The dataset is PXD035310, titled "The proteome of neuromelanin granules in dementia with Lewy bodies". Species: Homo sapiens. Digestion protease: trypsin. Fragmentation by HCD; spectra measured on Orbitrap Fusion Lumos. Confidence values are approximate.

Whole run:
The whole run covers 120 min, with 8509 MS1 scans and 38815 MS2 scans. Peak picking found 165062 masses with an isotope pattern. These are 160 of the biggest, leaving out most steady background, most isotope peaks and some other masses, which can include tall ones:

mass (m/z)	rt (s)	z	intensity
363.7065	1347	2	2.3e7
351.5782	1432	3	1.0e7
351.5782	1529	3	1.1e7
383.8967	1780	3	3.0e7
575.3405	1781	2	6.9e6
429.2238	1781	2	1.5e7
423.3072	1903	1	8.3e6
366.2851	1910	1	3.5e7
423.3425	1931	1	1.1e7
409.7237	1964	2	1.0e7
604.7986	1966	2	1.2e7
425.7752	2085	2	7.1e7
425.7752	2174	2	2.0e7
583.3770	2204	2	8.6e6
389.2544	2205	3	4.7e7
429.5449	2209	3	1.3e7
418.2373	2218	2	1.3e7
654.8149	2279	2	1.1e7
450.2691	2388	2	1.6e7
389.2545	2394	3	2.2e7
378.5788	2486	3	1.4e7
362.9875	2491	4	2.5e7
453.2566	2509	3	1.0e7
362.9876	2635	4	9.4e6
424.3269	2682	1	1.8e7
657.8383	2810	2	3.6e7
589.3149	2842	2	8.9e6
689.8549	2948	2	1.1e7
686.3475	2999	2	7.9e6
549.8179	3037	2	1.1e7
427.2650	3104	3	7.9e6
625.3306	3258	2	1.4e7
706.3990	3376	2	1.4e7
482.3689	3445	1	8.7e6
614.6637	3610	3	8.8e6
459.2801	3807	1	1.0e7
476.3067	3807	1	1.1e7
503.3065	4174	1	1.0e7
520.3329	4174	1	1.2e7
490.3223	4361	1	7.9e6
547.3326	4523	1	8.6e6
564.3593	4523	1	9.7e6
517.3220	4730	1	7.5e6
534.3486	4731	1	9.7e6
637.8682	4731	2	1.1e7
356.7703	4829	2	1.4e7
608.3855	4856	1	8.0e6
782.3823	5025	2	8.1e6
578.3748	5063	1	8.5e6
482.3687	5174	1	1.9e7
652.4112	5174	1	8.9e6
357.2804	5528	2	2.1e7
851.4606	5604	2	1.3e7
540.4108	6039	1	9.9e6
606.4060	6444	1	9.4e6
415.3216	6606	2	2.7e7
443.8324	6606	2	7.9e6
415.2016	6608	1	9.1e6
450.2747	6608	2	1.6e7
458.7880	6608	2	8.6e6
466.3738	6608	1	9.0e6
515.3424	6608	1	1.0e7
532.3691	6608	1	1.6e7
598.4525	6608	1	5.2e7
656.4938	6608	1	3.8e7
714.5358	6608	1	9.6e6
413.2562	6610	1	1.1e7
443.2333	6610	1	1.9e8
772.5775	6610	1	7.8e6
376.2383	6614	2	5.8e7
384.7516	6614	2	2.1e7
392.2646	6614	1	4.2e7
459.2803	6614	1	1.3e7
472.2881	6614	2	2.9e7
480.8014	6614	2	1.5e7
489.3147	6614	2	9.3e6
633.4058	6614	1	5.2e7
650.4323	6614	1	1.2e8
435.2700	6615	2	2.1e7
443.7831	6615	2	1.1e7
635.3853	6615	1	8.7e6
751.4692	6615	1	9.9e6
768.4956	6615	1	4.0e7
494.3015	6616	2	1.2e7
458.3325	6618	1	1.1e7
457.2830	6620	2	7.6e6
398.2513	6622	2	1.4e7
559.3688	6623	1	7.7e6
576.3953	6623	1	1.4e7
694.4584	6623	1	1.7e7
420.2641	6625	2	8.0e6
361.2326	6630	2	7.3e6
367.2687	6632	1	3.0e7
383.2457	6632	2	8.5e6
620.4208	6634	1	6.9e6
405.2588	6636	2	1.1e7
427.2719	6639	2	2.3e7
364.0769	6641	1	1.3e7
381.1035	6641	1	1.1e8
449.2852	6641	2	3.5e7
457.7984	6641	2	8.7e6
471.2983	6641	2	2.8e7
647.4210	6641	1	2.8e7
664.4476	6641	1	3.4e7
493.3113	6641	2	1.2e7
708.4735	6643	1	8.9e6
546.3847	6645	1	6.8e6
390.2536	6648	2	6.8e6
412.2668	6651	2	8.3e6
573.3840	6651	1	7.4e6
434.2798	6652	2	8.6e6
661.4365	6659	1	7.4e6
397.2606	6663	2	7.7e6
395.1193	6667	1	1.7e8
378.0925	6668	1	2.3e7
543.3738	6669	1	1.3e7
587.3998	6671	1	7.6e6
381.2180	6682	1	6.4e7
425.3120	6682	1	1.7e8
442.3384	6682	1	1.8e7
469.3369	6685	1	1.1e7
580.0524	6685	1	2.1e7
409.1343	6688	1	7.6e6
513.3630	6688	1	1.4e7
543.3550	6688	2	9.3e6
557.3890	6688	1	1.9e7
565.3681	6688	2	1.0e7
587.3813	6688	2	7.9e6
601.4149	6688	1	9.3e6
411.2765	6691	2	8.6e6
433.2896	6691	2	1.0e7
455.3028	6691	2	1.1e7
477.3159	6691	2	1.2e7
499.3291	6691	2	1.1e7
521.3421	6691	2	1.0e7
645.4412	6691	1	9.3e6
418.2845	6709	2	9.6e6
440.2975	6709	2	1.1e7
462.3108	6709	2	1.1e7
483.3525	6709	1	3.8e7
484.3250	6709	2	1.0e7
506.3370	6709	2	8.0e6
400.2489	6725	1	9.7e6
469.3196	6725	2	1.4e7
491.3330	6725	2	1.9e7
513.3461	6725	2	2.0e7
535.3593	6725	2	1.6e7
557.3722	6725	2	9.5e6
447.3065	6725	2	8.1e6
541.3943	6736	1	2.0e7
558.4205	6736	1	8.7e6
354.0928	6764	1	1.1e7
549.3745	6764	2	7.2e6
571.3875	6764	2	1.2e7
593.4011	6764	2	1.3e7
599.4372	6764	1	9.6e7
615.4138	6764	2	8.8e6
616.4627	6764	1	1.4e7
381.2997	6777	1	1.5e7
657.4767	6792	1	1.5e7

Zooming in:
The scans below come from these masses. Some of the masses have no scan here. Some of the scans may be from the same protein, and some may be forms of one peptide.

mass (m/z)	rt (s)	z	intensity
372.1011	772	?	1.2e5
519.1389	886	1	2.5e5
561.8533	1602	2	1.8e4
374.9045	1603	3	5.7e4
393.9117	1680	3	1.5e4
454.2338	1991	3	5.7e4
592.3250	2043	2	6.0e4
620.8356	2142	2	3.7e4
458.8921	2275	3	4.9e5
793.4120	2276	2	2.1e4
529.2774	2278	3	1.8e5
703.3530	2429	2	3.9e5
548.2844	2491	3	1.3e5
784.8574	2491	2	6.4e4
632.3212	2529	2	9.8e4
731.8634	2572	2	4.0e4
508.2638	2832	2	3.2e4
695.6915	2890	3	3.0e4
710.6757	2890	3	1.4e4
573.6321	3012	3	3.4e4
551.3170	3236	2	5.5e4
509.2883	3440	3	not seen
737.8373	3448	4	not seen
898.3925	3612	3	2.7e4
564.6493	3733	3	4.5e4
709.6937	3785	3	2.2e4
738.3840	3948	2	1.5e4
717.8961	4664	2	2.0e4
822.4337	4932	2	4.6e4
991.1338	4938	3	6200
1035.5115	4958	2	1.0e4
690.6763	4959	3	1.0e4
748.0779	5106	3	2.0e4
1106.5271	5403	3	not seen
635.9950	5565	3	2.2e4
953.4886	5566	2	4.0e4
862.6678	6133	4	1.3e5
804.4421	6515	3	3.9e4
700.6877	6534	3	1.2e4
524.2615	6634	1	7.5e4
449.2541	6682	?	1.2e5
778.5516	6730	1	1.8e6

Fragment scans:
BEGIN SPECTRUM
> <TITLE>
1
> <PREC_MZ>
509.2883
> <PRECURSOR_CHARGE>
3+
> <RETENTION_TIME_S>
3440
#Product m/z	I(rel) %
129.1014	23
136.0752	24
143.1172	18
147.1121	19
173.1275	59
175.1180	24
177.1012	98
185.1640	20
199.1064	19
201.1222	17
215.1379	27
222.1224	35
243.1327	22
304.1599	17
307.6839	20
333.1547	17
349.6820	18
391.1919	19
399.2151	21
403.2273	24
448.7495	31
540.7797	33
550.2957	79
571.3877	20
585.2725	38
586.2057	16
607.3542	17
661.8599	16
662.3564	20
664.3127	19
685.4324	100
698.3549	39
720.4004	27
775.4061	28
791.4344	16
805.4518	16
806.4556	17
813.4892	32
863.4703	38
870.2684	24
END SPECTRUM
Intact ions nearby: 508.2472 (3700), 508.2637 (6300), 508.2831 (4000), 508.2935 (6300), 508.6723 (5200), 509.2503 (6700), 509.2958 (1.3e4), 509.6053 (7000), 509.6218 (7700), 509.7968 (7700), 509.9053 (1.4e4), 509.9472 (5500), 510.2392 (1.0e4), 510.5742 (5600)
Leading candidate: SIVHAVQAGIFVER
Confidence: very high, 99%
Fragment annotation:
a2: 173.1275
y1: 175.1180
b2: 201.1222
y2: 304.1599
y3: 403.2273
y4: 550.2957
b6: 607.3542
y6: 720.4004
y7: 791.4344
b8: 806.4556
b9: 863.4703

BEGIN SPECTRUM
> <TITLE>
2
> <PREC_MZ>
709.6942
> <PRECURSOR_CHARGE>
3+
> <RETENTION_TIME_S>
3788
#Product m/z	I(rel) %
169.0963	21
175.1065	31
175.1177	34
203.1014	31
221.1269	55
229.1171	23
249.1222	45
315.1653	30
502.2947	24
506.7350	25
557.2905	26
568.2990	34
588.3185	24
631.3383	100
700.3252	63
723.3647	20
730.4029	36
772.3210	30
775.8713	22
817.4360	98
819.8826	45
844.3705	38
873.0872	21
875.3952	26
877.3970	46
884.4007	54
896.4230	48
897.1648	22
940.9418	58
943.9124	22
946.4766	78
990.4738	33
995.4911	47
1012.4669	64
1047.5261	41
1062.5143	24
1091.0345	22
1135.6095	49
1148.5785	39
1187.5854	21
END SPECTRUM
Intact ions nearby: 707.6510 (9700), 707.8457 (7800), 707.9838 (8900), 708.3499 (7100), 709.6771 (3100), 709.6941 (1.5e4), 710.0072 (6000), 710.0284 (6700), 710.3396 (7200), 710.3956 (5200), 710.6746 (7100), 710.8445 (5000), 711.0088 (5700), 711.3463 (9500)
Leading candidate: TTSIATTTTTTTESVEEVVR
Confidence: high, 90%
Fragment annotation:
a2: 175.1065
y1: 175.1177
b2: 203.1014
y4: 502.2947
b6-H2O: 557.2905
y5: 631.3383
y6: 730.4029
y7: 817.4360
y8: 946.4766
y9: 1047.5261
b11-H2O: 1062.5143
y10: 1148.5785

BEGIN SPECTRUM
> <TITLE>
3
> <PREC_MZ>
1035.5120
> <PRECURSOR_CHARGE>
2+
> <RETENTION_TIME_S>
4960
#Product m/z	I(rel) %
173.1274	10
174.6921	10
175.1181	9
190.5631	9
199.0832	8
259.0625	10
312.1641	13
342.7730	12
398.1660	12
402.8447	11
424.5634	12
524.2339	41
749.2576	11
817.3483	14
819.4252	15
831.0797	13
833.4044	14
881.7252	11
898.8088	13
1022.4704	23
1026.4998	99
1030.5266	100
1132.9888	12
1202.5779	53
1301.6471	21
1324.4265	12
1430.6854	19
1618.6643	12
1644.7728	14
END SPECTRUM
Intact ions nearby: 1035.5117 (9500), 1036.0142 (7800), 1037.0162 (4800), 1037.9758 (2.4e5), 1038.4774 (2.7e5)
Leading candidate: QPSLDVEVGDPNPDVVSFR
Confidence: high, 90%
Fragment annotation:
y1: 175.1181
b5-NH3: 524.2339
y7: 819.4252
b10-H2O: 1022.4704
prec-H2O(2+): 1026.4998
y9: 1030.5266
y11: 1202.5779
y12: 1301.6471
y13: 1430.6854
y15: 1644.7728

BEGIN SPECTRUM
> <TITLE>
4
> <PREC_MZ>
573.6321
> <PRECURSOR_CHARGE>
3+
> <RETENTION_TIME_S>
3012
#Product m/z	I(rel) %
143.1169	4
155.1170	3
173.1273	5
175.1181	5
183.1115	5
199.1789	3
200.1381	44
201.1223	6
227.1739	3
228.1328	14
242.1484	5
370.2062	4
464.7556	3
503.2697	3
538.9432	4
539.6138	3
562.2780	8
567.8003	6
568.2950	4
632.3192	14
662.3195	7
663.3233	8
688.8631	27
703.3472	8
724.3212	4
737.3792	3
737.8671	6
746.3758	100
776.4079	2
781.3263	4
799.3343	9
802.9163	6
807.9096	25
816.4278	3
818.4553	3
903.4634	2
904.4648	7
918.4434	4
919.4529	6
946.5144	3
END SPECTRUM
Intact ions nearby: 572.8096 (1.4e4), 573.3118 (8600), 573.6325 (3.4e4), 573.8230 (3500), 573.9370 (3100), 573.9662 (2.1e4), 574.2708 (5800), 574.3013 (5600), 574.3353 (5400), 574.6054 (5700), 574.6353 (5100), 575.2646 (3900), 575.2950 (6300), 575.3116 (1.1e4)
Leading candidate: NLDIERPTYTNLNR
Confidence: high, 90%
Fragment annotation:
y1: 175.1181
a2: 200.1381
b2: 228.1328
y9(2+): 567.8003
y10(2+): 632.3192
y11(2+): 688.8631
y12-NH3(2+): 737.8671
y12(2+): 746.3758
y13(2+): 802.9163

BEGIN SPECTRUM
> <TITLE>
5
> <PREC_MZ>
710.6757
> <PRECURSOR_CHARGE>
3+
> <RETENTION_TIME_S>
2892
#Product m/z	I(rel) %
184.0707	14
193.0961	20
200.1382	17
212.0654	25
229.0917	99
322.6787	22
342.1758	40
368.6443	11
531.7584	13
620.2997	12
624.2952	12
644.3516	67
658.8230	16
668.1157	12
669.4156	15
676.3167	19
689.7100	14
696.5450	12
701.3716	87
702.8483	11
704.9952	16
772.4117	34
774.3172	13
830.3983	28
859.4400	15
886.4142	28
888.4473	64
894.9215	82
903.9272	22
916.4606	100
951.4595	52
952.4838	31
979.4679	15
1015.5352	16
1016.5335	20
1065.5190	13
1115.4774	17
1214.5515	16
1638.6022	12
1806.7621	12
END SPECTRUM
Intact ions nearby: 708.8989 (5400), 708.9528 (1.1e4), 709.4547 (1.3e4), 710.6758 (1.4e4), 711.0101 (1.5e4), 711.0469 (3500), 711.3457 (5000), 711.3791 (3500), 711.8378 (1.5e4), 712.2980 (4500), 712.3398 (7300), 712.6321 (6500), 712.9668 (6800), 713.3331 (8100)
Leading candidate: NNIEEEEKEVGSAGPVIC(+57.02)R
Confidence: very high, 99%
Fragment annotation:
b2-NH3: 212.0654
b2: 229.0917
y5(2+): 322.6787
b3: 342.1758
y5: 644.3516
y6: 701.3716
prec-NH3(3+): 704.9952
y7: 772.4117
y15(2+): 830.3983
y8: 859.4400
y16-NH3(2+): 886.4142
y16(2+): 894.9215
y9: 916.4606
y17(2+): 951.4595
y10: 1015.5352
b9: 1115.4774
b10: 1214.5515

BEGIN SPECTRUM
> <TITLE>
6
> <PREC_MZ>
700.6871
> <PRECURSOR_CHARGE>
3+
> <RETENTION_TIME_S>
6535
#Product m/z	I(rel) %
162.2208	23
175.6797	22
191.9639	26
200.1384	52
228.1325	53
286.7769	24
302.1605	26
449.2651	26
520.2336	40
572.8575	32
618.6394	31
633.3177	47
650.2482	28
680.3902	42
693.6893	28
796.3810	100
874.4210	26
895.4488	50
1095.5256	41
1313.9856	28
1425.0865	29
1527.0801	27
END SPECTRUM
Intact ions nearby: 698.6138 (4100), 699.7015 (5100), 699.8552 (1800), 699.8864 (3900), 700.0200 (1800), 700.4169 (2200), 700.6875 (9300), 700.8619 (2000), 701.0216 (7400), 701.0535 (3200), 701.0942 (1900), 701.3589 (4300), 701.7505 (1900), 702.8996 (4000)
Leading candidate: NLEYTASLLEAVYIDETR
Confidence: high, 90%
Fragment annotation:
a2: 200.1384
b2: 228.1325
b4: 520.2336
y5: 633.3177
y6: 796.3810
b8-H2O: 874.4210
y7: 895.4488
y9: 1095.5256

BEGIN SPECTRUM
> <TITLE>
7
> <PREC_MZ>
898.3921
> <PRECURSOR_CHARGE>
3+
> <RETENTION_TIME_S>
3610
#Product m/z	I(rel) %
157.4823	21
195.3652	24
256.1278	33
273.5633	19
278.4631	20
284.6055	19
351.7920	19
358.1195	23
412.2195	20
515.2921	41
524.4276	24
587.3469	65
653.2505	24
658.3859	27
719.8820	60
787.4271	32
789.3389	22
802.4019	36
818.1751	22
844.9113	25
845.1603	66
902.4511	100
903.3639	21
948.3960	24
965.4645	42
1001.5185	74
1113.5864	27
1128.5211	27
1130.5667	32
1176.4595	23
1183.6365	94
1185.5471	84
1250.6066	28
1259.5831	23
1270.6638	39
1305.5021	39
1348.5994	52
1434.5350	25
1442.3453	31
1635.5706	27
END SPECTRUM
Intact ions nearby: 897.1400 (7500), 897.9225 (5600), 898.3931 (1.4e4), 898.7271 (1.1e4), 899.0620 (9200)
Leading candidate: LEC(+57.02)KEEEEEEEEEVDEAGLELR
Confidence: high, 90%
Fragment annotation:
y5: 587.3469
b10(2+): 653.2505
y6: 658.3859
y7: 787.4271
b6: 789.3389
y8: 902.4511
y9: 1001.5185
y10: 1130.5667
b9: 1176.4595
y11: 1259.5831
b10: 1305.5021
b11: 1434.5350

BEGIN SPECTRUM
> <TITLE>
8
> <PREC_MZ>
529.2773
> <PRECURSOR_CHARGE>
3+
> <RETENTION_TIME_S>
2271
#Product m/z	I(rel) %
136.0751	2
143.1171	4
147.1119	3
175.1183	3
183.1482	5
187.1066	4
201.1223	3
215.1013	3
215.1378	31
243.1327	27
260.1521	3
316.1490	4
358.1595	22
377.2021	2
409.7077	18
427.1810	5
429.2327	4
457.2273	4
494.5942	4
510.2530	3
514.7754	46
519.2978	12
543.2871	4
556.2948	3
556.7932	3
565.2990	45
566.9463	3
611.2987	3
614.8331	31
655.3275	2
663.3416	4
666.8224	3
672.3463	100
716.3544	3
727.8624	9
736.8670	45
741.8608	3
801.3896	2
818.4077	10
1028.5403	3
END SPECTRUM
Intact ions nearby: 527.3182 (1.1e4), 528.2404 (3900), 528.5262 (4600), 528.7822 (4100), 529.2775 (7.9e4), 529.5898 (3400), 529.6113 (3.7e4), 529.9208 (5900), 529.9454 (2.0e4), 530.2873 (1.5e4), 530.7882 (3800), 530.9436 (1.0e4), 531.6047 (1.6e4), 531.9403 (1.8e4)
Leading candidate: IEDVTPIPSDSTRR
Confidence: very high, 99%
Fragment annotation:
y1: 175.1183
int(DV-CO): 187.1066
int(VT): 201.1223
int(DV): 215.1013
a2: 215.1378
b2: 243.1327
y4(2+): 260.1521
int(DVT): 316.1490
b3: 358.1595
y7(2+): 409.7077
a4: 429.2327
b4: 457.2273
int(PIPSD): 510.2530
y9(2+): 514.7754
y4: 519.2978
y10-H2O(2+): 556.2948
y10-H2O(2+) M+1: 556.7932
y10(2+): 565.2990
y11(2+): 614.8331
b6: 655.3275
y12-H2O(2+): 663.3416
y12(2+): 672.3463
y13-H2O(2+): 727.8624
y13(2+): 736.8670
y7: 818.4077
y9: 1028.5403

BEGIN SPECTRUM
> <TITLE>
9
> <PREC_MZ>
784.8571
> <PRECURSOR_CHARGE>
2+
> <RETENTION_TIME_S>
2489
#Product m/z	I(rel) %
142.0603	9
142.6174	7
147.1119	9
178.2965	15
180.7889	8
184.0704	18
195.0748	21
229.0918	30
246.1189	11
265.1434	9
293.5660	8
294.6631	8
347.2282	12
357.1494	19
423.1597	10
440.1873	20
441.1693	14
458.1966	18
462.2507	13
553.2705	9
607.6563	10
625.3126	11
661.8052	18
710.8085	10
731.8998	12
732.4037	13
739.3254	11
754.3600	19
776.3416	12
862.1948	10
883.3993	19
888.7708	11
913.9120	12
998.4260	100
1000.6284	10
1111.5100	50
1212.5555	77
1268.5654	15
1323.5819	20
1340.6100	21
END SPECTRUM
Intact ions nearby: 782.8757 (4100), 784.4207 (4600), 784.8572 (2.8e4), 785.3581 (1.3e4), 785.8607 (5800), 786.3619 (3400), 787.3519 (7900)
Leading candidate: (+57.02)-GNQTIDEEYDSIK
Confidence: moderate, 70%
Fragment annotation:
y1: 147.1119
b2: 229.0918
y3: 347.2282
b3: 357.1494
b4-H2O: 440.1873
b4-NH3: 441.1693
b4: 458.1966
y4: 462.2507
b5-H2O: 553.2705
y5: 625.3126
y11-H2O(2+): 661.8052
y6: 754.3600
prec-NH3(2+): 776.3416
y7: 883.3993
y8: 998.4260
y9: 1111.5100
y10: 1212.5555
y11-NH3: 1323.5819
y11: 1340.6100

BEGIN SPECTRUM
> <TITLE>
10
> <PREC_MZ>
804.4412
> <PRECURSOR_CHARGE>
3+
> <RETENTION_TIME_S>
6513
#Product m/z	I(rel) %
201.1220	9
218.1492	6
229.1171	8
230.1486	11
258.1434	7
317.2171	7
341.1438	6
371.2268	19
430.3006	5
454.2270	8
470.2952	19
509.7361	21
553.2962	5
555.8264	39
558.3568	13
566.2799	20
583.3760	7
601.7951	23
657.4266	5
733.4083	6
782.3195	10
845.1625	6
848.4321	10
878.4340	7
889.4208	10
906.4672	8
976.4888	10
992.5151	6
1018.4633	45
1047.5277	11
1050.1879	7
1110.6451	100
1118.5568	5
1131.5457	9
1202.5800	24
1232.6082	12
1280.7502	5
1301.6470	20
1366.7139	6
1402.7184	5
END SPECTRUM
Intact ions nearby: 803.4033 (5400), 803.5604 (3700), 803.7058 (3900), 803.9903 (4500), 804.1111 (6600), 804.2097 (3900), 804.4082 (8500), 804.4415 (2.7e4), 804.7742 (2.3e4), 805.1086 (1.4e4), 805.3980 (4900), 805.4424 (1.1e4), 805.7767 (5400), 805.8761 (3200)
Leading candidate: STDGSKDVVEIAVPENLVGAILGK
Confidence: high, 90%
Fragment annotation:
int(VE-CO): 201.1220
int(VE): 229.1171
y3: 317.2171
int(PEN): 341.1438
y4: 430.3006
int(PENL): 454.2270
b10(2+): 509.7361
int(PENLV): 553.2962
y11(2+): 555.8264
y6: 558.3568
b11(2+): 566.2799
b12(2+): 601.7951
y7: 657.4266
b9: 889.4208
b10: 1018.4633
y11: 1110.6451
b11: 1131.5457
b12: 1202.5800
y13: 1280.7502
b13: 1301.6470

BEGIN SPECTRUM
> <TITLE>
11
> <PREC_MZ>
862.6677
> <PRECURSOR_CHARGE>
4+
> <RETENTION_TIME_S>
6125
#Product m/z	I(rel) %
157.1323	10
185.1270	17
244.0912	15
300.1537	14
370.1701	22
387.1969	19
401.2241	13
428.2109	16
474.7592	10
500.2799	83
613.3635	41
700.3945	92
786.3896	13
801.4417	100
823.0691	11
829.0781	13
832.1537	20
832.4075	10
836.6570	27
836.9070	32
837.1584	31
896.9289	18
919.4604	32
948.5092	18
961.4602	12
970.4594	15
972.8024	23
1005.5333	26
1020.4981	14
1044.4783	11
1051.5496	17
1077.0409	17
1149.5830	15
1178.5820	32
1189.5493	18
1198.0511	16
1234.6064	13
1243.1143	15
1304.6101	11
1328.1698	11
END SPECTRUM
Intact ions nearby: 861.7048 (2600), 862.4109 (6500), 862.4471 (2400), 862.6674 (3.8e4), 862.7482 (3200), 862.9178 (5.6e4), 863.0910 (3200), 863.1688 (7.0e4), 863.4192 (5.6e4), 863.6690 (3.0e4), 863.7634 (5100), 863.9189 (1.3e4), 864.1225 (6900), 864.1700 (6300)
Leading candidate: no confident match

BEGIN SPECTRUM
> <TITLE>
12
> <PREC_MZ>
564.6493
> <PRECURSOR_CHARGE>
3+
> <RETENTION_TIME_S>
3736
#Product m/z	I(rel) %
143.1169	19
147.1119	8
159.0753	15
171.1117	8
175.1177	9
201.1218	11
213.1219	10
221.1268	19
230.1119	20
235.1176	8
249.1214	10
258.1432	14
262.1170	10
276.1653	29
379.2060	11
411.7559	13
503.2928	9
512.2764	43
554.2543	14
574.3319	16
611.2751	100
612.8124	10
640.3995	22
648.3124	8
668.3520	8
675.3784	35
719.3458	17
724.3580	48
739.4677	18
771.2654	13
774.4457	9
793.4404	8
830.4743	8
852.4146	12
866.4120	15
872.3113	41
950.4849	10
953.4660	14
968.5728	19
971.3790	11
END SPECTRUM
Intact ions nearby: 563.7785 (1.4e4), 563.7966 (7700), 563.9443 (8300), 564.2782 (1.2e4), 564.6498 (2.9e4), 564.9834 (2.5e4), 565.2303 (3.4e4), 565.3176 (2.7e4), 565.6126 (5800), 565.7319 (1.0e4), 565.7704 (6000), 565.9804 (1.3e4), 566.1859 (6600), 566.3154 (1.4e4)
Leading candidate: (+57.02)-IKELVVTQLGYDTR
Confidence: moderate, 70%
Competing matches: IK(+57.02)ELVVTQLGYDTR (very low, 5%)
Fragment annotation (best match):
a1: 143.1169
b1: 171.1117
y1: 175.1177
int(VT): 201.1218
int(TQ): 230.1119
int(KE): 258.1432
y2: 276.1653
b7-H2O(2+): 411.7559
y4: 554.2543
y5: 611.2751
b5: 640.3995
y6: 724.3580
b6: 739.4677
y7: 852.4146
y8: 953.4660
b8: 968.5728

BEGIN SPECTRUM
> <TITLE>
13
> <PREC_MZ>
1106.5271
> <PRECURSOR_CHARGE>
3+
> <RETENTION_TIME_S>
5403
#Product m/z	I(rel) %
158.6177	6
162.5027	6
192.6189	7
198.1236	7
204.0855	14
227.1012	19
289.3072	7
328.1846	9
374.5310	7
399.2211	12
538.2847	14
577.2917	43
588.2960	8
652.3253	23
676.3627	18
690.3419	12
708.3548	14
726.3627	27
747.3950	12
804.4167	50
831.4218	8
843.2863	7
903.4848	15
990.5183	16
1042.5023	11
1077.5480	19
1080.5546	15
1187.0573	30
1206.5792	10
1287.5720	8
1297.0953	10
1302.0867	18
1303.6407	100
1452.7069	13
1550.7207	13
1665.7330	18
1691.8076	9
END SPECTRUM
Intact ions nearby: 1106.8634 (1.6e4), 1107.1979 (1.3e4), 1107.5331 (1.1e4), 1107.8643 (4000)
Leading candidate: STPEPTLPSAVATEASLDSC(+57.02)PESSVGAVSSLDR
Confidence: high, 90%
Fragment annotation:
int(PE): 227.1012
int(TLPS): 399.2211
int(PEPTL): 538.2847
y5: 577.2917
y13(2+): 652.3253
y6: 676.3627
b7-H2O: 708.3548
b7: 726.3627
y7: 747.3950
y8: 804.4167
y9: 903.4848
y10: 990.5183
y11: 1077.5480
b11: 1080.5546
y12: 1206.5792
y13: 1303.6407
b15: 1452.7069
y16: 1665.7330

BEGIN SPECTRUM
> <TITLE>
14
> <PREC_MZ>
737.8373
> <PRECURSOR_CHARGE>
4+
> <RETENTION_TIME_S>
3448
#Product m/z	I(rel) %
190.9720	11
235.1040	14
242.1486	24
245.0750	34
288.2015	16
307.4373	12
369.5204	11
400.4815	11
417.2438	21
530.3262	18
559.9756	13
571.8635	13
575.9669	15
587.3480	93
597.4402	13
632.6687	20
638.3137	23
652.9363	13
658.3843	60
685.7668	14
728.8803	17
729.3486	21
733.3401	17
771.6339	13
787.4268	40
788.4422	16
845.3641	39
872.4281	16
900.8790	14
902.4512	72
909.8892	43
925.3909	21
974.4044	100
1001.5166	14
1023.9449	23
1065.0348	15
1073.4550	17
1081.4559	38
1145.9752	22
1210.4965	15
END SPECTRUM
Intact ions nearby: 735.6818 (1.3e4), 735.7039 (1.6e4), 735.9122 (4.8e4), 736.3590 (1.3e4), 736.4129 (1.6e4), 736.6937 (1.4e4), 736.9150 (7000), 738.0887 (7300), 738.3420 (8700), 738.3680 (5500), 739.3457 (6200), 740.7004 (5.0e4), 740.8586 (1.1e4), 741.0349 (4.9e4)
Against scan 7, the neutral mass is about 255.17 Da heavier. Shared peaks include that scan's y5, y6, y7, y8 and y9.
Leading candidate: VRLEC(+57.02)KEEEEEEEEEVDEAGLELR
Confidence: high, 90%
Fragment annotation:
int(AGL): 242.1486
int(DE): 245.0750
y2: 288.2015
y3: 417.2438
y4: 530.3262
y5: 587.3480
y6: 658.3843
y7: 787.4268
b13(2+): 845.3641
b14-H2O(2+): 900.8790
y8: 902.4512
b14(2+): 909.8892
b15(2+): 974.4044
y9: 1001.5166
b16(2+): 1023.9449
b17(2+): 1081.4559
b18(2+): 1145.9752

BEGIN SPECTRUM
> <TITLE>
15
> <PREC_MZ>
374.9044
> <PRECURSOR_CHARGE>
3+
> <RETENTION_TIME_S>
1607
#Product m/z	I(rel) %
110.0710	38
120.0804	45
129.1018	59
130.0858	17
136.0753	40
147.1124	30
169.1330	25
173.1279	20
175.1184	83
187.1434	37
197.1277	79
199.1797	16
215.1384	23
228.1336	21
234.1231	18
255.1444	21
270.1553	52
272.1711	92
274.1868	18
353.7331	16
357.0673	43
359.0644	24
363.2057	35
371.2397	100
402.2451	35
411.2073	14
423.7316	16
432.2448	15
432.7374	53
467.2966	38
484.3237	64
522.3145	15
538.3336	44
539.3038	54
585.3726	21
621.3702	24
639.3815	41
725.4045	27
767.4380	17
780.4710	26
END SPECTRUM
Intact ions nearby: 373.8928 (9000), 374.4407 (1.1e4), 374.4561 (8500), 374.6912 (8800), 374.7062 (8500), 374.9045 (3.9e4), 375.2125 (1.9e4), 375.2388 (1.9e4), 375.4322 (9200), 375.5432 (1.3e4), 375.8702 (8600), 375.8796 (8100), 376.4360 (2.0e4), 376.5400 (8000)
Leading candidate: KPVAAATIVPR
Confidence: very high, 99%
Fragment annotation:
y1: 175.1184
y2-NH3: 255.1444
y2: 272.1711
y3: 371.2397
b5: 467.2966
y4: 484.3237
b6: 538.3336
y5: 585.3726
b7-H2O: 621.3702
b7: 639.3815
y8-H2O: 780.4710

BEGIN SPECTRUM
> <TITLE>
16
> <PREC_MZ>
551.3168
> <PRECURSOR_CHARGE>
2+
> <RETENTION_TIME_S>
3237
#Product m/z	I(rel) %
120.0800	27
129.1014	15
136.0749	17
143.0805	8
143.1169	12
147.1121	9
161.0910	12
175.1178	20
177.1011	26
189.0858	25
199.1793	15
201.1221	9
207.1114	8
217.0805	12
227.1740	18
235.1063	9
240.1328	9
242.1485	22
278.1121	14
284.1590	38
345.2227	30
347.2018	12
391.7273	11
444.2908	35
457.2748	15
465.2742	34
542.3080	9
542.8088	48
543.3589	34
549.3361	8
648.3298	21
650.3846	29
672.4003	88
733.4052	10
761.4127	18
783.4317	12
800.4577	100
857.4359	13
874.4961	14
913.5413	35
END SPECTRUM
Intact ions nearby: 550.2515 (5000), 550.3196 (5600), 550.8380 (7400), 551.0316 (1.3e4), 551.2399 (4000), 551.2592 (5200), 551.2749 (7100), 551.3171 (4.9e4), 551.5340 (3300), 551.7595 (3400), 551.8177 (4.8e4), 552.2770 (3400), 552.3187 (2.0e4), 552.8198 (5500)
Leading candidate: STLQEVVGIR
Confidence: very high, 99%
Fragment annotation:
a2: 161.0910
y1: 175.1178
b2: 189.0858
int(LQ): 242.1485
b3-H2O: 284.1590
y3: 345.2227
y7-H2O(2+): 391.7273
y4: 444.2908
y8(2+): 457.2748
prec-H2O(2+): 542.3080
y5: 543.3589
y6: 672.4003
y7-NH3: 783.4317
y7: 800.4577
y8: 913.5413

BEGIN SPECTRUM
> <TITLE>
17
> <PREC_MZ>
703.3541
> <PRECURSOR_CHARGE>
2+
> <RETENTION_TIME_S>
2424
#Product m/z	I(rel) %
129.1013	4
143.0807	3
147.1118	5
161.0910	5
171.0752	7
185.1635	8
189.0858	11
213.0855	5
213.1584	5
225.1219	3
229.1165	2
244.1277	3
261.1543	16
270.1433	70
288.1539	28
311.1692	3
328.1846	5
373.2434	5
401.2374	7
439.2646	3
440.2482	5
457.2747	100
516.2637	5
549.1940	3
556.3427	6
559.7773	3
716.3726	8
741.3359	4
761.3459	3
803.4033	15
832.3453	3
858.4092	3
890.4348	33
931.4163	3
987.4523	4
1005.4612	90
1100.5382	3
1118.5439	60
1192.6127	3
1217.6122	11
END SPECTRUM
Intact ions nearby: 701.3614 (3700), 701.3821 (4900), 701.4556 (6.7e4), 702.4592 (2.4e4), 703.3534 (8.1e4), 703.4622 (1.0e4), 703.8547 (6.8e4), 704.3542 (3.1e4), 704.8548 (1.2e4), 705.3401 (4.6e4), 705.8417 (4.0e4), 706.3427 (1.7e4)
Leading candidate: STVIDSSC(+57.02)VPVNK
Confidence: very high, 99%
Fragment annotation:
y1-H2O: 129.1013
y1: 147.1118
a2: 161.0910
b2-H2O: 171.0752
int(VI-CO): 185.1635
b2: 189.0858
int(VI): 213.1584
int(ID): 229.1165
y2-NH3: 244.1277
y2: 261.1543
b3-H2O: 270.1433
b3: 288.1539
int(PVN): 311.1692
int(VID): 328.1846
a4: 373.2434
b4: 401.2374
y4-H2O: 439.2646
y4-NH3: 440.2482
y4: 457.2747
b5: 516.2637
y5: 556.3427
y10(2+): 559.7773
y6: 716.3726
y7: 803.4033
b8-H2O: 832.3453
y8: 890.4348
b9-H2O: 931.4163
y9-H2O: 987.4523
y9: 1005.4612
y10-H2O: 1100.5382
y10: 1118.5439
y11: 1217.6122

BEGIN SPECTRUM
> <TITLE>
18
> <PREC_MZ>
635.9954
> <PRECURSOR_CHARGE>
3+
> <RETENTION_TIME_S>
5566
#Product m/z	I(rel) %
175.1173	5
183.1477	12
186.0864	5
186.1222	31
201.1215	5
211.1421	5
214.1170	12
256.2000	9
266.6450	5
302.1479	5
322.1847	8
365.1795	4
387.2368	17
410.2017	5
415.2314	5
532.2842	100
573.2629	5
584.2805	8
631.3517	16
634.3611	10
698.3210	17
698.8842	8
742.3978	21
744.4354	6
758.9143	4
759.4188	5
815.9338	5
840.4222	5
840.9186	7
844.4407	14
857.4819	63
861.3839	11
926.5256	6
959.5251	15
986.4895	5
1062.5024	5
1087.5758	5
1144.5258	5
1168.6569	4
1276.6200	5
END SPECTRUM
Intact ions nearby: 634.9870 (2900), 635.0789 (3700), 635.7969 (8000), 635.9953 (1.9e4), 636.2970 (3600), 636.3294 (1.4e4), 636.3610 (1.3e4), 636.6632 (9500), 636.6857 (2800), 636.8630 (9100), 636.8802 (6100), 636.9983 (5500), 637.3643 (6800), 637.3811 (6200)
Leading candidate: NVDLTEFQTNLVPYPR
Confidence: high, 90%
Fragment annotation:
y1: 175.1173
a2: 186.1222
b2: 214.1170
y4(2+): 266.6450
y4: 532.2842
y5: 631.3517
y6: 744.4354
y8: 959.5251
y9: 1087.5758
b10-H2O: 1144.5258

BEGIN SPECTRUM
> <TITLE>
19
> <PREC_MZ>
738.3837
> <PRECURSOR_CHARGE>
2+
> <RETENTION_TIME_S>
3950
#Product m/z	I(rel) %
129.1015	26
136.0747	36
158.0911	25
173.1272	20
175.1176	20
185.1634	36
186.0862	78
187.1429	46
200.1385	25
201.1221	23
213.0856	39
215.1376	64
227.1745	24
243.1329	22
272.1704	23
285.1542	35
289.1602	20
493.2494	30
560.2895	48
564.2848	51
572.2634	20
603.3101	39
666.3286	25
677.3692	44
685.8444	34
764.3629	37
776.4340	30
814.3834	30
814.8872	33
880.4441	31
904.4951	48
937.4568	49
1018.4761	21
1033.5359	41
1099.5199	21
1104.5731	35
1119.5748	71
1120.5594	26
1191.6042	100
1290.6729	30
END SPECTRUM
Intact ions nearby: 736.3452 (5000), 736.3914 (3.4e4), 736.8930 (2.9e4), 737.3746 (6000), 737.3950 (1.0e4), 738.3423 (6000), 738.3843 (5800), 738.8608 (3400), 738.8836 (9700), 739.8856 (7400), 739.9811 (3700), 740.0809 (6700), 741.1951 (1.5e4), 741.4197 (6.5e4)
Leading candidate: (+57.02)-GAVSAEQVIAGFNR
Confidence: moderate, 70%
Fragment annotation:
a2: 158.0911
y1: 175.1176
b2: 186.0862
b3: 285.1542
y2: 289.1602
y4: 493.2494
y5: 564.2848
b6: 572.2634
y6: 677.3692
y7: 776.4340
y8: 904.4951
y9: 1033.5359
y10: 1104.5731
y11: 1191.6042
y12: 1290.6729

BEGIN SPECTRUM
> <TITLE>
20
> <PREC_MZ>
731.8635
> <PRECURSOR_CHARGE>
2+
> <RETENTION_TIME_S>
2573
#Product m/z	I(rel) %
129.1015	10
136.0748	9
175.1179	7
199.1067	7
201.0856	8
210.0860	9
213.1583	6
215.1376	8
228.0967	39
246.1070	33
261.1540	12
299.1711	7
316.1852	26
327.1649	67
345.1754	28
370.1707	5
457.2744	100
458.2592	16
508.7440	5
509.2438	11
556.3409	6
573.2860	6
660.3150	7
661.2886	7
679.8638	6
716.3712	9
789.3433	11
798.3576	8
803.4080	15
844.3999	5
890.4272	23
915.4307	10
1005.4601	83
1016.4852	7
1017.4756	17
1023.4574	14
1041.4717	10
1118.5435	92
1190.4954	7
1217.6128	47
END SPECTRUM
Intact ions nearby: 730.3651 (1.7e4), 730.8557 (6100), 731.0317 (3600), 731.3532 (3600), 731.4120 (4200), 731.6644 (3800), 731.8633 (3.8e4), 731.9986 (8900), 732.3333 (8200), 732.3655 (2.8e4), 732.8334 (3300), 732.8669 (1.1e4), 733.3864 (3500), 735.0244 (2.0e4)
Against scan 17, this peptide measures about 57.02 Da heavier. Shared peaks include scan 17's y4, y5, y6, y7, y8, y9, y10 and y11. Moved by the same mass: scan 17's b2 to 246.1070, b3 to 345.1754, b4 to 458.2592, b5 to 573.2860.
Leading candidate: (+57.02)-STVIDSSC(+57.02)VPVNK
Confidence: moderate, 70%
Fragment annotation:
y1-H2O: 129.1015
int(VI): 213.1583
b2-H2O: 228.0967
b2: 246.1070
y2: 261.1540
b3-H2O: 327.1649
b3: 345.1754
y4: 457.2744
b4: 458.2592
y5: 556.3409
b5: 573.2860
b6: 660.3150
y6: 716.3712
y7: 803.4080
y8: 890.4272
y9: 1005.4601
y10: 1118.5435
y11: 1217.6128

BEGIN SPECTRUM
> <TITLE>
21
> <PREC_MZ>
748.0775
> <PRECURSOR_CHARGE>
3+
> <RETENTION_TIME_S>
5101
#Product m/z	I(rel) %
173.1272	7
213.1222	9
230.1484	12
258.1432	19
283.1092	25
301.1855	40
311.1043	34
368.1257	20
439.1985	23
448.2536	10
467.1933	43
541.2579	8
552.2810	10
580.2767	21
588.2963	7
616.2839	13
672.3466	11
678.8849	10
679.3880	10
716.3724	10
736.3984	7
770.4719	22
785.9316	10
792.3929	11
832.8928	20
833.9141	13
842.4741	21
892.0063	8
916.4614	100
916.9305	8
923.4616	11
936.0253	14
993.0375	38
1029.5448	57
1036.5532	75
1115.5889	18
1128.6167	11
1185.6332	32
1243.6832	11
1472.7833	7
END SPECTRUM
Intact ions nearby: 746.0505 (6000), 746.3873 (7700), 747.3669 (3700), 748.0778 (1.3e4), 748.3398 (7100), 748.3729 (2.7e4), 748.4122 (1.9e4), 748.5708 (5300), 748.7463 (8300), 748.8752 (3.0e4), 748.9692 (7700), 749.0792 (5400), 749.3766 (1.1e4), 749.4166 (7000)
Leading candidate: (+57.02)-ISDSVLVDIKDTEPLIQTAK
Confidence: moderate, 65%
Fragment annotation:
a2: 230.1484
b2: 258.1432
y3-H2O: 301.1855
b5-H2O: 541.2579
b6: 672.3466
y12(2+): 678.8849
y12(2+) M+1: 679.3880
y13(2+): 736.3984
y7: 770.4719
y14(2+): 785.9316
y15(2+): 842.4741
y16(2+): 892.0063
y18(2+): 993.0375
y19(2+): 1036.5532
y10: 1115.5889
y11: 1243.6832

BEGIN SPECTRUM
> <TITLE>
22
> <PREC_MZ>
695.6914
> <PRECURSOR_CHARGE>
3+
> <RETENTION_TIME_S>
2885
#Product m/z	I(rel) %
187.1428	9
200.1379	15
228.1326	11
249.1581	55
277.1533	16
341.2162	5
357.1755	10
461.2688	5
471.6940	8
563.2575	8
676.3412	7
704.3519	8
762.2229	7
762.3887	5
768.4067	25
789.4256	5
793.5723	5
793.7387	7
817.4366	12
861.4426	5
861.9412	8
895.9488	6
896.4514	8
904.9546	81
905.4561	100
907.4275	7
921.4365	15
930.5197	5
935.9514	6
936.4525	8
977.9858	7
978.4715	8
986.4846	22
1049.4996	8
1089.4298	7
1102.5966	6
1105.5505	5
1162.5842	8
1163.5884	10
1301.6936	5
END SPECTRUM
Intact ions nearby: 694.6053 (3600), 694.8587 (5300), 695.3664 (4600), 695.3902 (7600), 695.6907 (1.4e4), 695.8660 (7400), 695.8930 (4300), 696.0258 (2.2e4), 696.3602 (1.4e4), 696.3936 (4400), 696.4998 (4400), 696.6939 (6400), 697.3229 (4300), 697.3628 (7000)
Leading candidate: LYSGEPHAQATLLQDSVQK
Confidence: very high, 99%
Fragment annotation:
int(VQ-CO): 200.1379
int(VQ): 228.1326
a2: 249.1581
b2: 277.1533
int(LQD): 357.1755
y4: 461.2688
y6: 704.3519
y14(2+): 768.4067
y7: 817.4366
y16(2+): 861.4426
y16(2+) M+1: 861.9412
y17-H2O(2+): 895.9488
y17-H2O(2+) M+1: 896.4514
y17(2+): 904.9546
y17(2+) M+1: 905.4561
y8: 930.5197
y18(2+): 986.4846
y10: 1102.5966
y12: 1301.6936

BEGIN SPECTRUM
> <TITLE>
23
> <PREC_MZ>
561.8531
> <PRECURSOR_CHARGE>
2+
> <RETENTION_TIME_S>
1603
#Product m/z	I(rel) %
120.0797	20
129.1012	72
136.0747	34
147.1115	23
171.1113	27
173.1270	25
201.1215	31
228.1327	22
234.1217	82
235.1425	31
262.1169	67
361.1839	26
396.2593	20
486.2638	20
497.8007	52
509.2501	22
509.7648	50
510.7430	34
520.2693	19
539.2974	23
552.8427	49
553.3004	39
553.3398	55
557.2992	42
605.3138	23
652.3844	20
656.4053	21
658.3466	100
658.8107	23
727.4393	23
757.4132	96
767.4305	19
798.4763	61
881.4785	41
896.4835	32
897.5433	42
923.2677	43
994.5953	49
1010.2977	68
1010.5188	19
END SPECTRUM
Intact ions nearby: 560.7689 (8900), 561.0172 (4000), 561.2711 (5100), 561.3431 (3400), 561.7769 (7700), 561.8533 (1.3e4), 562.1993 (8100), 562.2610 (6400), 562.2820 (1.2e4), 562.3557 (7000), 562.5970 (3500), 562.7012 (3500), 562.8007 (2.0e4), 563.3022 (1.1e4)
Leading candidate: KPVAAATIVPR
Confidence: very high, 99%
Fragment annotation:
b4: 396.2593
y10(2+): 497.8007
prec-H2O(2+): 552.8427
prec-NH3(2+): 553.3398
y6: 656.4053
y7: 727.4393
y8: 798.4763
y9: 897.5433
y10: 994.5953

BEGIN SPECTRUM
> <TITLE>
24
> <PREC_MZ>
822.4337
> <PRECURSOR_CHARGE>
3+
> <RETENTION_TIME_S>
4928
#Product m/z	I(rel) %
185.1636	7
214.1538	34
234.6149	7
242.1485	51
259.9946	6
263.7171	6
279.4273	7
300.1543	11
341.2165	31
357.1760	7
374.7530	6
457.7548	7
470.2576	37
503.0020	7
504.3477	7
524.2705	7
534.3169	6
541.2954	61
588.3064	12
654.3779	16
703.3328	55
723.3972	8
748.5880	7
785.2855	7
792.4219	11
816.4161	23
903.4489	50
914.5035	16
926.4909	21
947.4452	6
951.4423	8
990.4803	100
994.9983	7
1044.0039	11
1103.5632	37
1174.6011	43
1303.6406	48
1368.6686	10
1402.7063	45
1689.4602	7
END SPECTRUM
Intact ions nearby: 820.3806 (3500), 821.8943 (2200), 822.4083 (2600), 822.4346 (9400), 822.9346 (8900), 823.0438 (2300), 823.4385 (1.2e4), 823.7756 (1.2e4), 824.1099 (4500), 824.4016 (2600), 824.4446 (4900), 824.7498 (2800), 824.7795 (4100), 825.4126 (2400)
Leading candidate: no confident match

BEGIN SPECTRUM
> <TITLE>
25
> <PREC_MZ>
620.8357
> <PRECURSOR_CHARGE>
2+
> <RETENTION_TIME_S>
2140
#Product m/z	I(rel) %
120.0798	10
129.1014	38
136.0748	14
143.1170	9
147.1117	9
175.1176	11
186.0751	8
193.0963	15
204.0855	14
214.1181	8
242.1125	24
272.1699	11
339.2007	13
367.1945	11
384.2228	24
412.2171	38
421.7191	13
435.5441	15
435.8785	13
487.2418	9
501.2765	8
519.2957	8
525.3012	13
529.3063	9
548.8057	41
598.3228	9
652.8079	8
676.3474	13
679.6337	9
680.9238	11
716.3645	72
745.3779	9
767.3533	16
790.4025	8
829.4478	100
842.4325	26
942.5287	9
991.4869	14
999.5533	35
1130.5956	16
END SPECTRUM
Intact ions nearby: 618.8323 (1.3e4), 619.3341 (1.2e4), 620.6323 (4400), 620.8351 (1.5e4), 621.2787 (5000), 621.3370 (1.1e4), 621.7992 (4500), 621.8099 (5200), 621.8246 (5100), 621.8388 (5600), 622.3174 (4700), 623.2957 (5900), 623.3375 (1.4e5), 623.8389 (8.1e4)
Leading candidate: (+57.02)-SPGIISQASAPR
Confidence: moderate, 80%
Fragment annotation:
y1: 175.1176
a2: 214.1181
b2: 242.1125
y2: 272.1699
a4: 384.2228
b4: 412.2171
y5: 501.2765
b5: 525.3012
y11(2+): 548.8057
y7: 716.3645
y8: 829.4478
y9: 942.5287
y10: 999.5533

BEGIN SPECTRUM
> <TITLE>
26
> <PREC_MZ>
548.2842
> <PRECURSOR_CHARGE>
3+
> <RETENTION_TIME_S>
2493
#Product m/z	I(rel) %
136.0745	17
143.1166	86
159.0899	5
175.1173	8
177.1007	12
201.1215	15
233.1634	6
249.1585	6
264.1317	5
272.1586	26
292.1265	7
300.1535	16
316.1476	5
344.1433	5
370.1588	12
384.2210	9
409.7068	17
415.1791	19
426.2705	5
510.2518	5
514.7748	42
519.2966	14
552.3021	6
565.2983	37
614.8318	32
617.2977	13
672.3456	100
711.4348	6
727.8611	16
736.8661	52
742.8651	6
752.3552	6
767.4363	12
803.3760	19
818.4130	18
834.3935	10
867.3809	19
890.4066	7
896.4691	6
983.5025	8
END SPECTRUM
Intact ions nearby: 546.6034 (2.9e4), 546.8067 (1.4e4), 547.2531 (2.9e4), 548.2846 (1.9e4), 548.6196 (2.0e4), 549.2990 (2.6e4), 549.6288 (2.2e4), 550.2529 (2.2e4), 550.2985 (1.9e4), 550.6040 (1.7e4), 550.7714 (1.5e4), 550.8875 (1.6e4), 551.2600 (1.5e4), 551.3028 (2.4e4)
Against scan 8, this peptide measures about 57.02 Da heavier. The peaks in common include scan 8's y4, y7, y7(2+), y9(2+), y10(2+), y11(2+), y12(2+) and y13(2+). Shifted by that mass: scan 8's b2 to 300.1535, b3 to 415.1791.
Leading candidate: (+57.02)-IEDVTPIPSDSTRR
Confidence: high, 85%
Fragment annotation:
a1: 143.1166
y1: 175.1173
int(VT): 201.1215
a2: 272.1586
b2: 300.1535
int(DVT): 316.1476
int(EDV): 344.1433
y7(2+): 409.7068
b3: 415.1791
int(PIPSD): 510.2518
y9(2+): 514.7748
y4: 519.2966
y10(2+): 565.2983
y11(2+): 614.8318
y5-NH3: 617.2977
y12(2+): 672.3456
y13-H2O(2+): 727.8611
y13(2+): 736.8661
y7: 818.4130

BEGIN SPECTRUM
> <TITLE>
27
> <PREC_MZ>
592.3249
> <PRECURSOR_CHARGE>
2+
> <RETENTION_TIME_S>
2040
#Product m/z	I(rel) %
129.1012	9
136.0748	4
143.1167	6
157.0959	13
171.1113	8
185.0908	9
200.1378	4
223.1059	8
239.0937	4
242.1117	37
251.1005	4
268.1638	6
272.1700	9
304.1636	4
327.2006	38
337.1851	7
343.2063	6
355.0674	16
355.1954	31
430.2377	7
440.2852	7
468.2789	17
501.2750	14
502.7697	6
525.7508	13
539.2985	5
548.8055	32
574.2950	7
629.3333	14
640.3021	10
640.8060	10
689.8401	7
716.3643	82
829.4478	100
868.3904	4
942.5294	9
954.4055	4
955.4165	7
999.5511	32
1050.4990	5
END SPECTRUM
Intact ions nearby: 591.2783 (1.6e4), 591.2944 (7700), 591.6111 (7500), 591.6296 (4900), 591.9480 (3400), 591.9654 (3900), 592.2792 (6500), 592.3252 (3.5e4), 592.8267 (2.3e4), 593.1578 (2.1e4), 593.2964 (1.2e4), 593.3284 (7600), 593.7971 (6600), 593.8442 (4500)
Leading candidate: SPGIISQASAPR
Confidence: very high, 99%
Fragment annotation:
int(GI-CO): 143.1167
a2: 157.0959
int(GI): 171.1113
b2: 185.0908
b3: 242.1117
int(PGI): 268.1638
y2: 272.1700
a4: 327.2006
b4-H2O: 337.1851
y3: 343.2063
b4: 355.1954
y4: 430.2377
a5: 440.2852
b5: 468.2789
y5: 501.2750
y11(2+): 548.8055
y6: 629.3333
y7: 716.3643
y8: 829.4478
y9: 942.5294
y10: 999.5511

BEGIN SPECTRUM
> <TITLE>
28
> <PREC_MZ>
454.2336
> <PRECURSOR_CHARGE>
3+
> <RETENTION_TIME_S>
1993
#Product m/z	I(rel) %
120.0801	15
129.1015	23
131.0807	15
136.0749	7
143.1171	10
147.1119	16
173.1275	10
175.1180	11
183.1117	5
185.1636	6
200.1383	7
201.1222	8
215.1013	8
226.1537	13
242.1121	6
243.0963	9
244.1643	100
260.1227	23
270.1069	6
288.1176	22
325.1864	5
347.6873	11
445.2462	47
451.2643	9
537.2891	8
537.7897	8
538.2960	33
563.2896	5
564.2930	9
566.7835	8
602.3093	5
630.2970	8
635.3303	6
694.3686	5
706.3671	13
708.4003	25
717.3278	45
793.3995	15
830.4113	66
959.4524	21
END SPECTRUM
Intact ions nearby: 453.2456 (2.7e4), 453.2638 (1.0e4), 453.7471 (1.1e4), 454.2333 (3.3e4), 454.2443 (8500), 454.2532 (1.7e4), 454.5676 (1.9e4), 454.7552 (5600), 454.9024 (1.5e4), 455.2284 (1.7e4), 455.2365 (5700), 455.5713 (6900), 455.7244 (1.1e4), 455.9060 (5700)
Leading candidate: (+57.02)-TEISFRPNDPK
Confidence: very low, 35%
Fragment annotation:
imm. F: 120.0801
y1-H2O: 129.1015
a1: 131.0807
y1: 147.1119
y2-H2O: 226.1537
y2: 244.1643
a2: 260.1227
b2-H2O: 270.1069
b2: 288.1176
y9(2+): 537.2891
y9(2+) M+1: 537.7897

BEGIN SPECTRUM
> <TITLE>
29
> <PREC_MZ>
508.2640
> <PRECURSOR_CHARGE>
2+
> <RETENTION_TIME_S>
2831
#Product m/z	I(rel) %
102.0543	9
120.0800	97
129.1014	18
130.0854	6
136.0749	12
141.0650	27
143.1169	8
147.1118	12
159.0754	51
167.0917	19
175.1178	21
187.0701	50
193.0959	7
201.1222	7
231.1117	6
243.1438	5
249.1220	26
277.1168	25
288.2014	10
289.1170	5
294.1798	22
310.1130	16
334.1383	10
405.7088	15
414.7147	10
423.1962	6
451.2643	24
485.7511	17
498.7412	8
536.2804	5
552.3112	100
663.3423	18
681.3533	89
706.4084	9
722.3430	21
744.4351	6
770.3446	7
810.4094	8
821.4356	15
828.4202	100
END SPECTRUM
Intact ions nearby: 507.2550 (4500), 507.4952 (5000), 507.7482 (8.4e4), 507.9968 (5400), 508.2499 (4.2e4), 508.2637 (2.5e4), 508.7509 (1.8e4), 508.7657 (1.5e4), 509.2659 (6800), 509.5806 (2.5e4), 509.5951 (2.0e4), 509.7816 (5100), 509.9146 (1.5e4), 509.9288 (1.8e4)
Leading candidate: H(+57.02)DIIGEFK
Confidence: low, 55%
Competing matches: (+57.02)-HDIIGEFK (very low, 35%)
Fragment annotation (best match):
imm. E: 102.0543
imm. F: 120.0800
y1-H2O: 129.1014
y1-NH3: 130.0854
y1: 147.1118
a1: 167.0917
y2: 294.1798
b2: 310.1130
int(GEF): 334.1383
b3: 423.1962
b4: 536.2804
y6: 706.4084
b6: 722.3430
y7: 821.4356

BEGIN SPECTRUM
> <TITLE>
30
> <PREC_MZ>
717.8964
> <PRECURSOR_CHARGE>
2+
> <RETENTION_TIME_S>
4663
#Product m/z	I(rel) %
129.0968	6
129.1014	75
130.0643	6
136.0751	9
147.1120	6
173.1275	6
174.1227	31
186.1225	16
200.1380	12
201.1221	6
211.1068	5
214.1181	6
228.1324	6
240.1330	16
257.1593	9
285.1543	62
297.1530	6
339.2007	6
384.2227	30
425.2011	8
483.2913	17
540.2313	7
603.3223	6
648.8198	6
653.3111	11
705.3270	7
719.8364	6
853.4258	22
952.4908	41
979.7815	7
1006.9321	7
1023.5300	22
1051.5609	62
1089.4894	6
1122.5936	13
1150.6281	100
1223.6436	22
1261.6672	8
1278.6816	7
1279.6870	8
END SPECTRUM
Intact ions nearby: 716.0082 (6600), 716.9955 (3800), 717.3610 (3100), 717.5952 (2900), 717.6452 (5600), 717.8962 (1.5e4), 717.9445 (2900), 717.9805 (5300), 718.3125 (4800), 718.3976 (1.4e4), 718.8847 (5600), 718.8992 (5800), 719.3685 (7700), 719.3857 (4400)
Leading candidate: (+57.02)-VQVVVTVLDYDK
Confidence: high, 85%
Fragment annotation:
a1: 129.1014
imm. Y: 136.0751
y1: 147.1120
int(VT-CO): 173.1275
int(QV-CO): 200.1380
int(VT): 201.1221
int(QV): 228.1324
a2: 257.1593
b2: 285.1543
b3: 384.2227
y3: 425.2011
b4: 483.2913
y4: 540.2313
y5: 653.3111
y7: 853.4258
y8: 952.4908
y9: 1051.5609
y10: 1150.6281
y11-NH3: 1261.6672
y11: 1278.6816
y11 M+1: 1279.6870

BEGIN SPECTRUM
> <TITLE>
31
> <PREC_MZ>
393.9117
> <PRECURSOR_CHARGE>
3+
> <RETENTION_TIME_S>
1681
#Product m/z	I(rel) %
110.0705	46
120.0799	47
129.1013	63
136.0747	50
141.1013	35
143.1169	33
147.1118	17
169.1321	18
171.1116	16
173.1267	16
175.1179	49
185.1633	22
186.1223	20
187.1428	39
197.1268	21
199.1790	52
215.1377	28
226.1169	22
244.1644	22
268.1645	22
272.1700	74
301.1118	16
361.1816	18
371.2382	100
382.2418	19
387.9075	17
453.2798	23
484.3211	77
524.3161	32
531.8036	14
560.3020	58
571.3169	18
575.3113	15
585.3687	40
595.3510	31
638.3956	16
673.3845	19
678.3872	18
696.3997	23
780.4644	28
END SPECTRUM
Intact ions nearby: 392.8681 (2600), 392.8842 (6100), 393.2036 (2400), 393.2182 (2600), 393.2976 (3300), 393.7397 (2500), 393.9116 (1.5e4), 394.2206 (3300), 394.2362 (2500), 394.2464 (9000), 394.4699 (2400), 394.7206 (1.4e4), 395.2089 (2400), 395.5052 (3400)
Leading candidate: K(+57.02)PVAAATIVPR
Confidence: very low, 20%
Competing matches: (+57.02)-KPVAAATIVPR (very low, 20%)
Fragment annotation (best match):
int(VA-CO): 143.1169
int(PV-CO): 169.1321
int(VA): 171.1116
y1: 175.1179
y3(2+): 186.1223
int(TI-CO): 187.1428
int(PV): 197.1268
int(TI): 215.1377
int(PVA): 268.1645
y2: 272.1700
y3: 371.2382
b3: 382.2418
prec-H2O(3+): 387.9075
b4: 453.2798
y4: 484.3211
b5: 524.3161
y5: 585.3687
b6: 595.3510
y6-H2O: 638.3956
b7-H2O: 678.3872
b7: 696.3997
y8-H2O: 780.4644

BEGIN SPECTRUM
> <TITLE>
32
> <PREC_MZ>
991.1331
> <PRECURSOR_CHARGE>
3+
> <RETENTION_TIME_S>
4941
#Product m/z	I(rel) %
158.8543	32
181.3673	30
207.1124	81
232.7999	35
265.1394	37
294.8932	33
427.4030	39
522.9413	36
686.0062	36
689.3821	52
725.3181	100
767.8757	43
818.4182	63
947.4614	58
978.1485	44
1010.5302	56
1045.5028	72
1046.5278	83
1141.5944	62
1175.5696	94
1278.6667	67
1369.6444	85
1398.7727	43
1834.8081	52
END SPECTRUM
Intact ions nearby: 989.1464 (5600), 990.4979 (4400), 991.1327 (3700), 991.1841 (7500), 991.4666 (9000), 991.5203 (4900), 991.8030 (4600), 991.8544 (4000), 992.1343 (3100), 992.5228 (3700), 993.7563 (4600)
Leading candidate: SFPSYYTSHVQEEQIEVEETIE(+57.02)AAK
Confidence: very low, 30%
Fragment annotation:
a2: 207.1124
y6: 689.3821
y7: 818.4182
y8: 947.4614
y9: 1046.5278
y10: 1175.5696

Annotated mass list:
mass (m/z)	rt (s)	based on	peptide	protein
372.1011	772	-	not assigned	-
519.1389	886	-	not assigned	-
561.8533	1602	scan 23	KPVAAATIVPR	NACAD
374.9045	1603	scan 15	KPVAAATIVPR	NACAD
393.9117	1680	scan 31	K(+57.02)PVAAATIVPR (only a guess)	NACAD, if the peptide is right
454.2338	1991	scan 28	(+57.02)-TEISFRPNDPK (only a guess)	ATP1B1, if the peptide is right
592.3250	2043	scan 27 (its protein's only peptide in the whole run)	SPGIISQASAPR	DMTN (rests on one peptide)
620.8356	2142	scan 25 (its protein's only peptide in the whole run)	(+57.02)-SPGIISQASAPR (uncertain)	DMTN, if the peptide is right (rests on one peptide)
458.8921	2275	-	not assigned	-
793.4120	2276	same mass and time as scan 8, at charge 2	IEDVTPIPSDSTRR	RPS14
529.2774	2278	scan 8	IEDVTPIPSDSTRR	RPS14
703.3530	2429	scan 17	STVIDSSC(+57.02)VPVNK	SLC2A13
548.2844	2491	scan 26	(+57.02)-IEDVTPIPSDSTRR	RPS14
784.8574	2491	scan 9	(+57.02)-GNQTIDEEYDSIK (uncertain)	SLC2A13, if the peptide is right
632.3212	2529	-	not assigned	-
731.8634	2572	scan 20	(+57.02)-STVIDSSC(+57.02)VPVNK (uncertain)	SLC2A13, if the peptide is right
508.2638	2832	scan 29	H(+57.02)DIIGEFK (site uncertain)	SYT1
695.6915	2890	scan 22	LYSGEPHAQATLLQDSVQK	NACAD
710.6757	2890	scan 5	NNIEEEEKEVGSAGPVIC(+57.02)R	SLC2A13
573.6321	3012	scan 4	NLDIERPTYTNLNR	TUBA1A (or a close relative)
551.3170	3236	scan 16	STLQEVVGIR	IGSF8
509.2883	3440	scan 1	SIVHAVQAGIFVER	PDE1B (or a close relative)
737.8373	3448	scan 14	VRLEC(+57.02)KEEEEEEEEEVDEAGLELR	NACAD
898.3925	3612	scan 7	LEC(+57.02)KEEEEEEEEEVDEAGLELR	NACAD
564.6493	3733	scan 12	(+57.02)-IKELVVTQLGYDTR (uncertain)	PFKP, if the peptide is right
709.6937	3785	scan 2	TTSIATTTTTTTESVEEVVR	APP
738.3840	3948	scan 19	(+57.02)-GAVSAEQVIAGFNR (uncertain)	PFDN2, if the peptide is right
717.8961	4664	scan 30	(+57.02)-VQVVVTVLDYDK	SYT1 (or a close relative)
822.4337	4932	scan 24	not assigned	-
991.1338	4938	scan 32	SFPSYYTSHVQEEQIEVEETIE(+57.02)AAK (only a guess)	NEFL, if the peptide is right
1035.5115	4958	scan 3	QPSLDVEVGDPNPDVVSFR	PDE1B
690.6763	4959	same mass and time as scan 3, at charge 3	QPSLDVEVGDPNPDVVSFR	PDE1B
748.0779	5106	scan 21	(+57.02)-ISDSVLVDIKDTEPLIQTAK (uncertain)	CCT5, if the peptide is right
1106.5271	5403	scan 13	STPEPTLPSAVATEASLDSC(+57.02)PESSVGAVSSLDR	NACAD
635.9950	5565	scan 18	NVDLTEFQTNLVPYPR	TUBA1A (or a close relative)
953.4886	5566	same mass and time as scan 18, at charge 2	NVDLTEFQTNLVPYPR	TUBA1A (or a close relative)
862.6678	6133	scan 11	not assigned	-
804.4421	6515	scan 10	STDGSKDVVEIAVPENLVGAILGK	NOVA1
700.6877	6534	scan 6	NLEYTASLLEAVYIDETR	PDE1B
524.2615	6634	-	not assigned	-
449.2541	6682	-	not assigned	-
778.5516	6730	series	probably a PEG-type polymer or detergent, in a series with steps of C2H4O	-

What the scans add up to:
- Scans 1, 3 and 6: 3 peptides of Dual specificity calcium/calmodulin-dependent 3',5'-cyclic nucleotide phosphodiesterase 1B (PDE1B, Q01064). These scans cover residues 59-76, 124-137 and 464-482 of its 536 residues. 1 of the peptides could also come from a close relative.
- Scans 4 and 18: 2 peptides of Tubulin alpha-1A chain (TUBA1A, Q71U36). These scans cover residues 216-229 and 249-264 of its 451 residues. Each could also come from a close relative.
- Scans 5 and 17: 2 peptides of Proton myo-inositol cotransporter (SLC2A13, Q96QE2). These scans cover residues 297-315 and 460-472 of its 648 residues. Scans 9 and 20 may belong here too.
- Scans 7, 13, 14, 15, 22 and 23: 5 peptides of NAC-alpha domain-containing protein 1 (NACAD, O15069). These scans cover residues 404-422, 578-588, 1133-1165 and 1503-1526 of its 1562 residues. Scan 31 may belong here too.
- Scans 29 and 30: 2 peptides of Synaptotagmin-1 (SYT1, P21579). These scans cover residues 238-245 and 356-367 of its 422 residues. 1 of the peptides could also come from a close relative.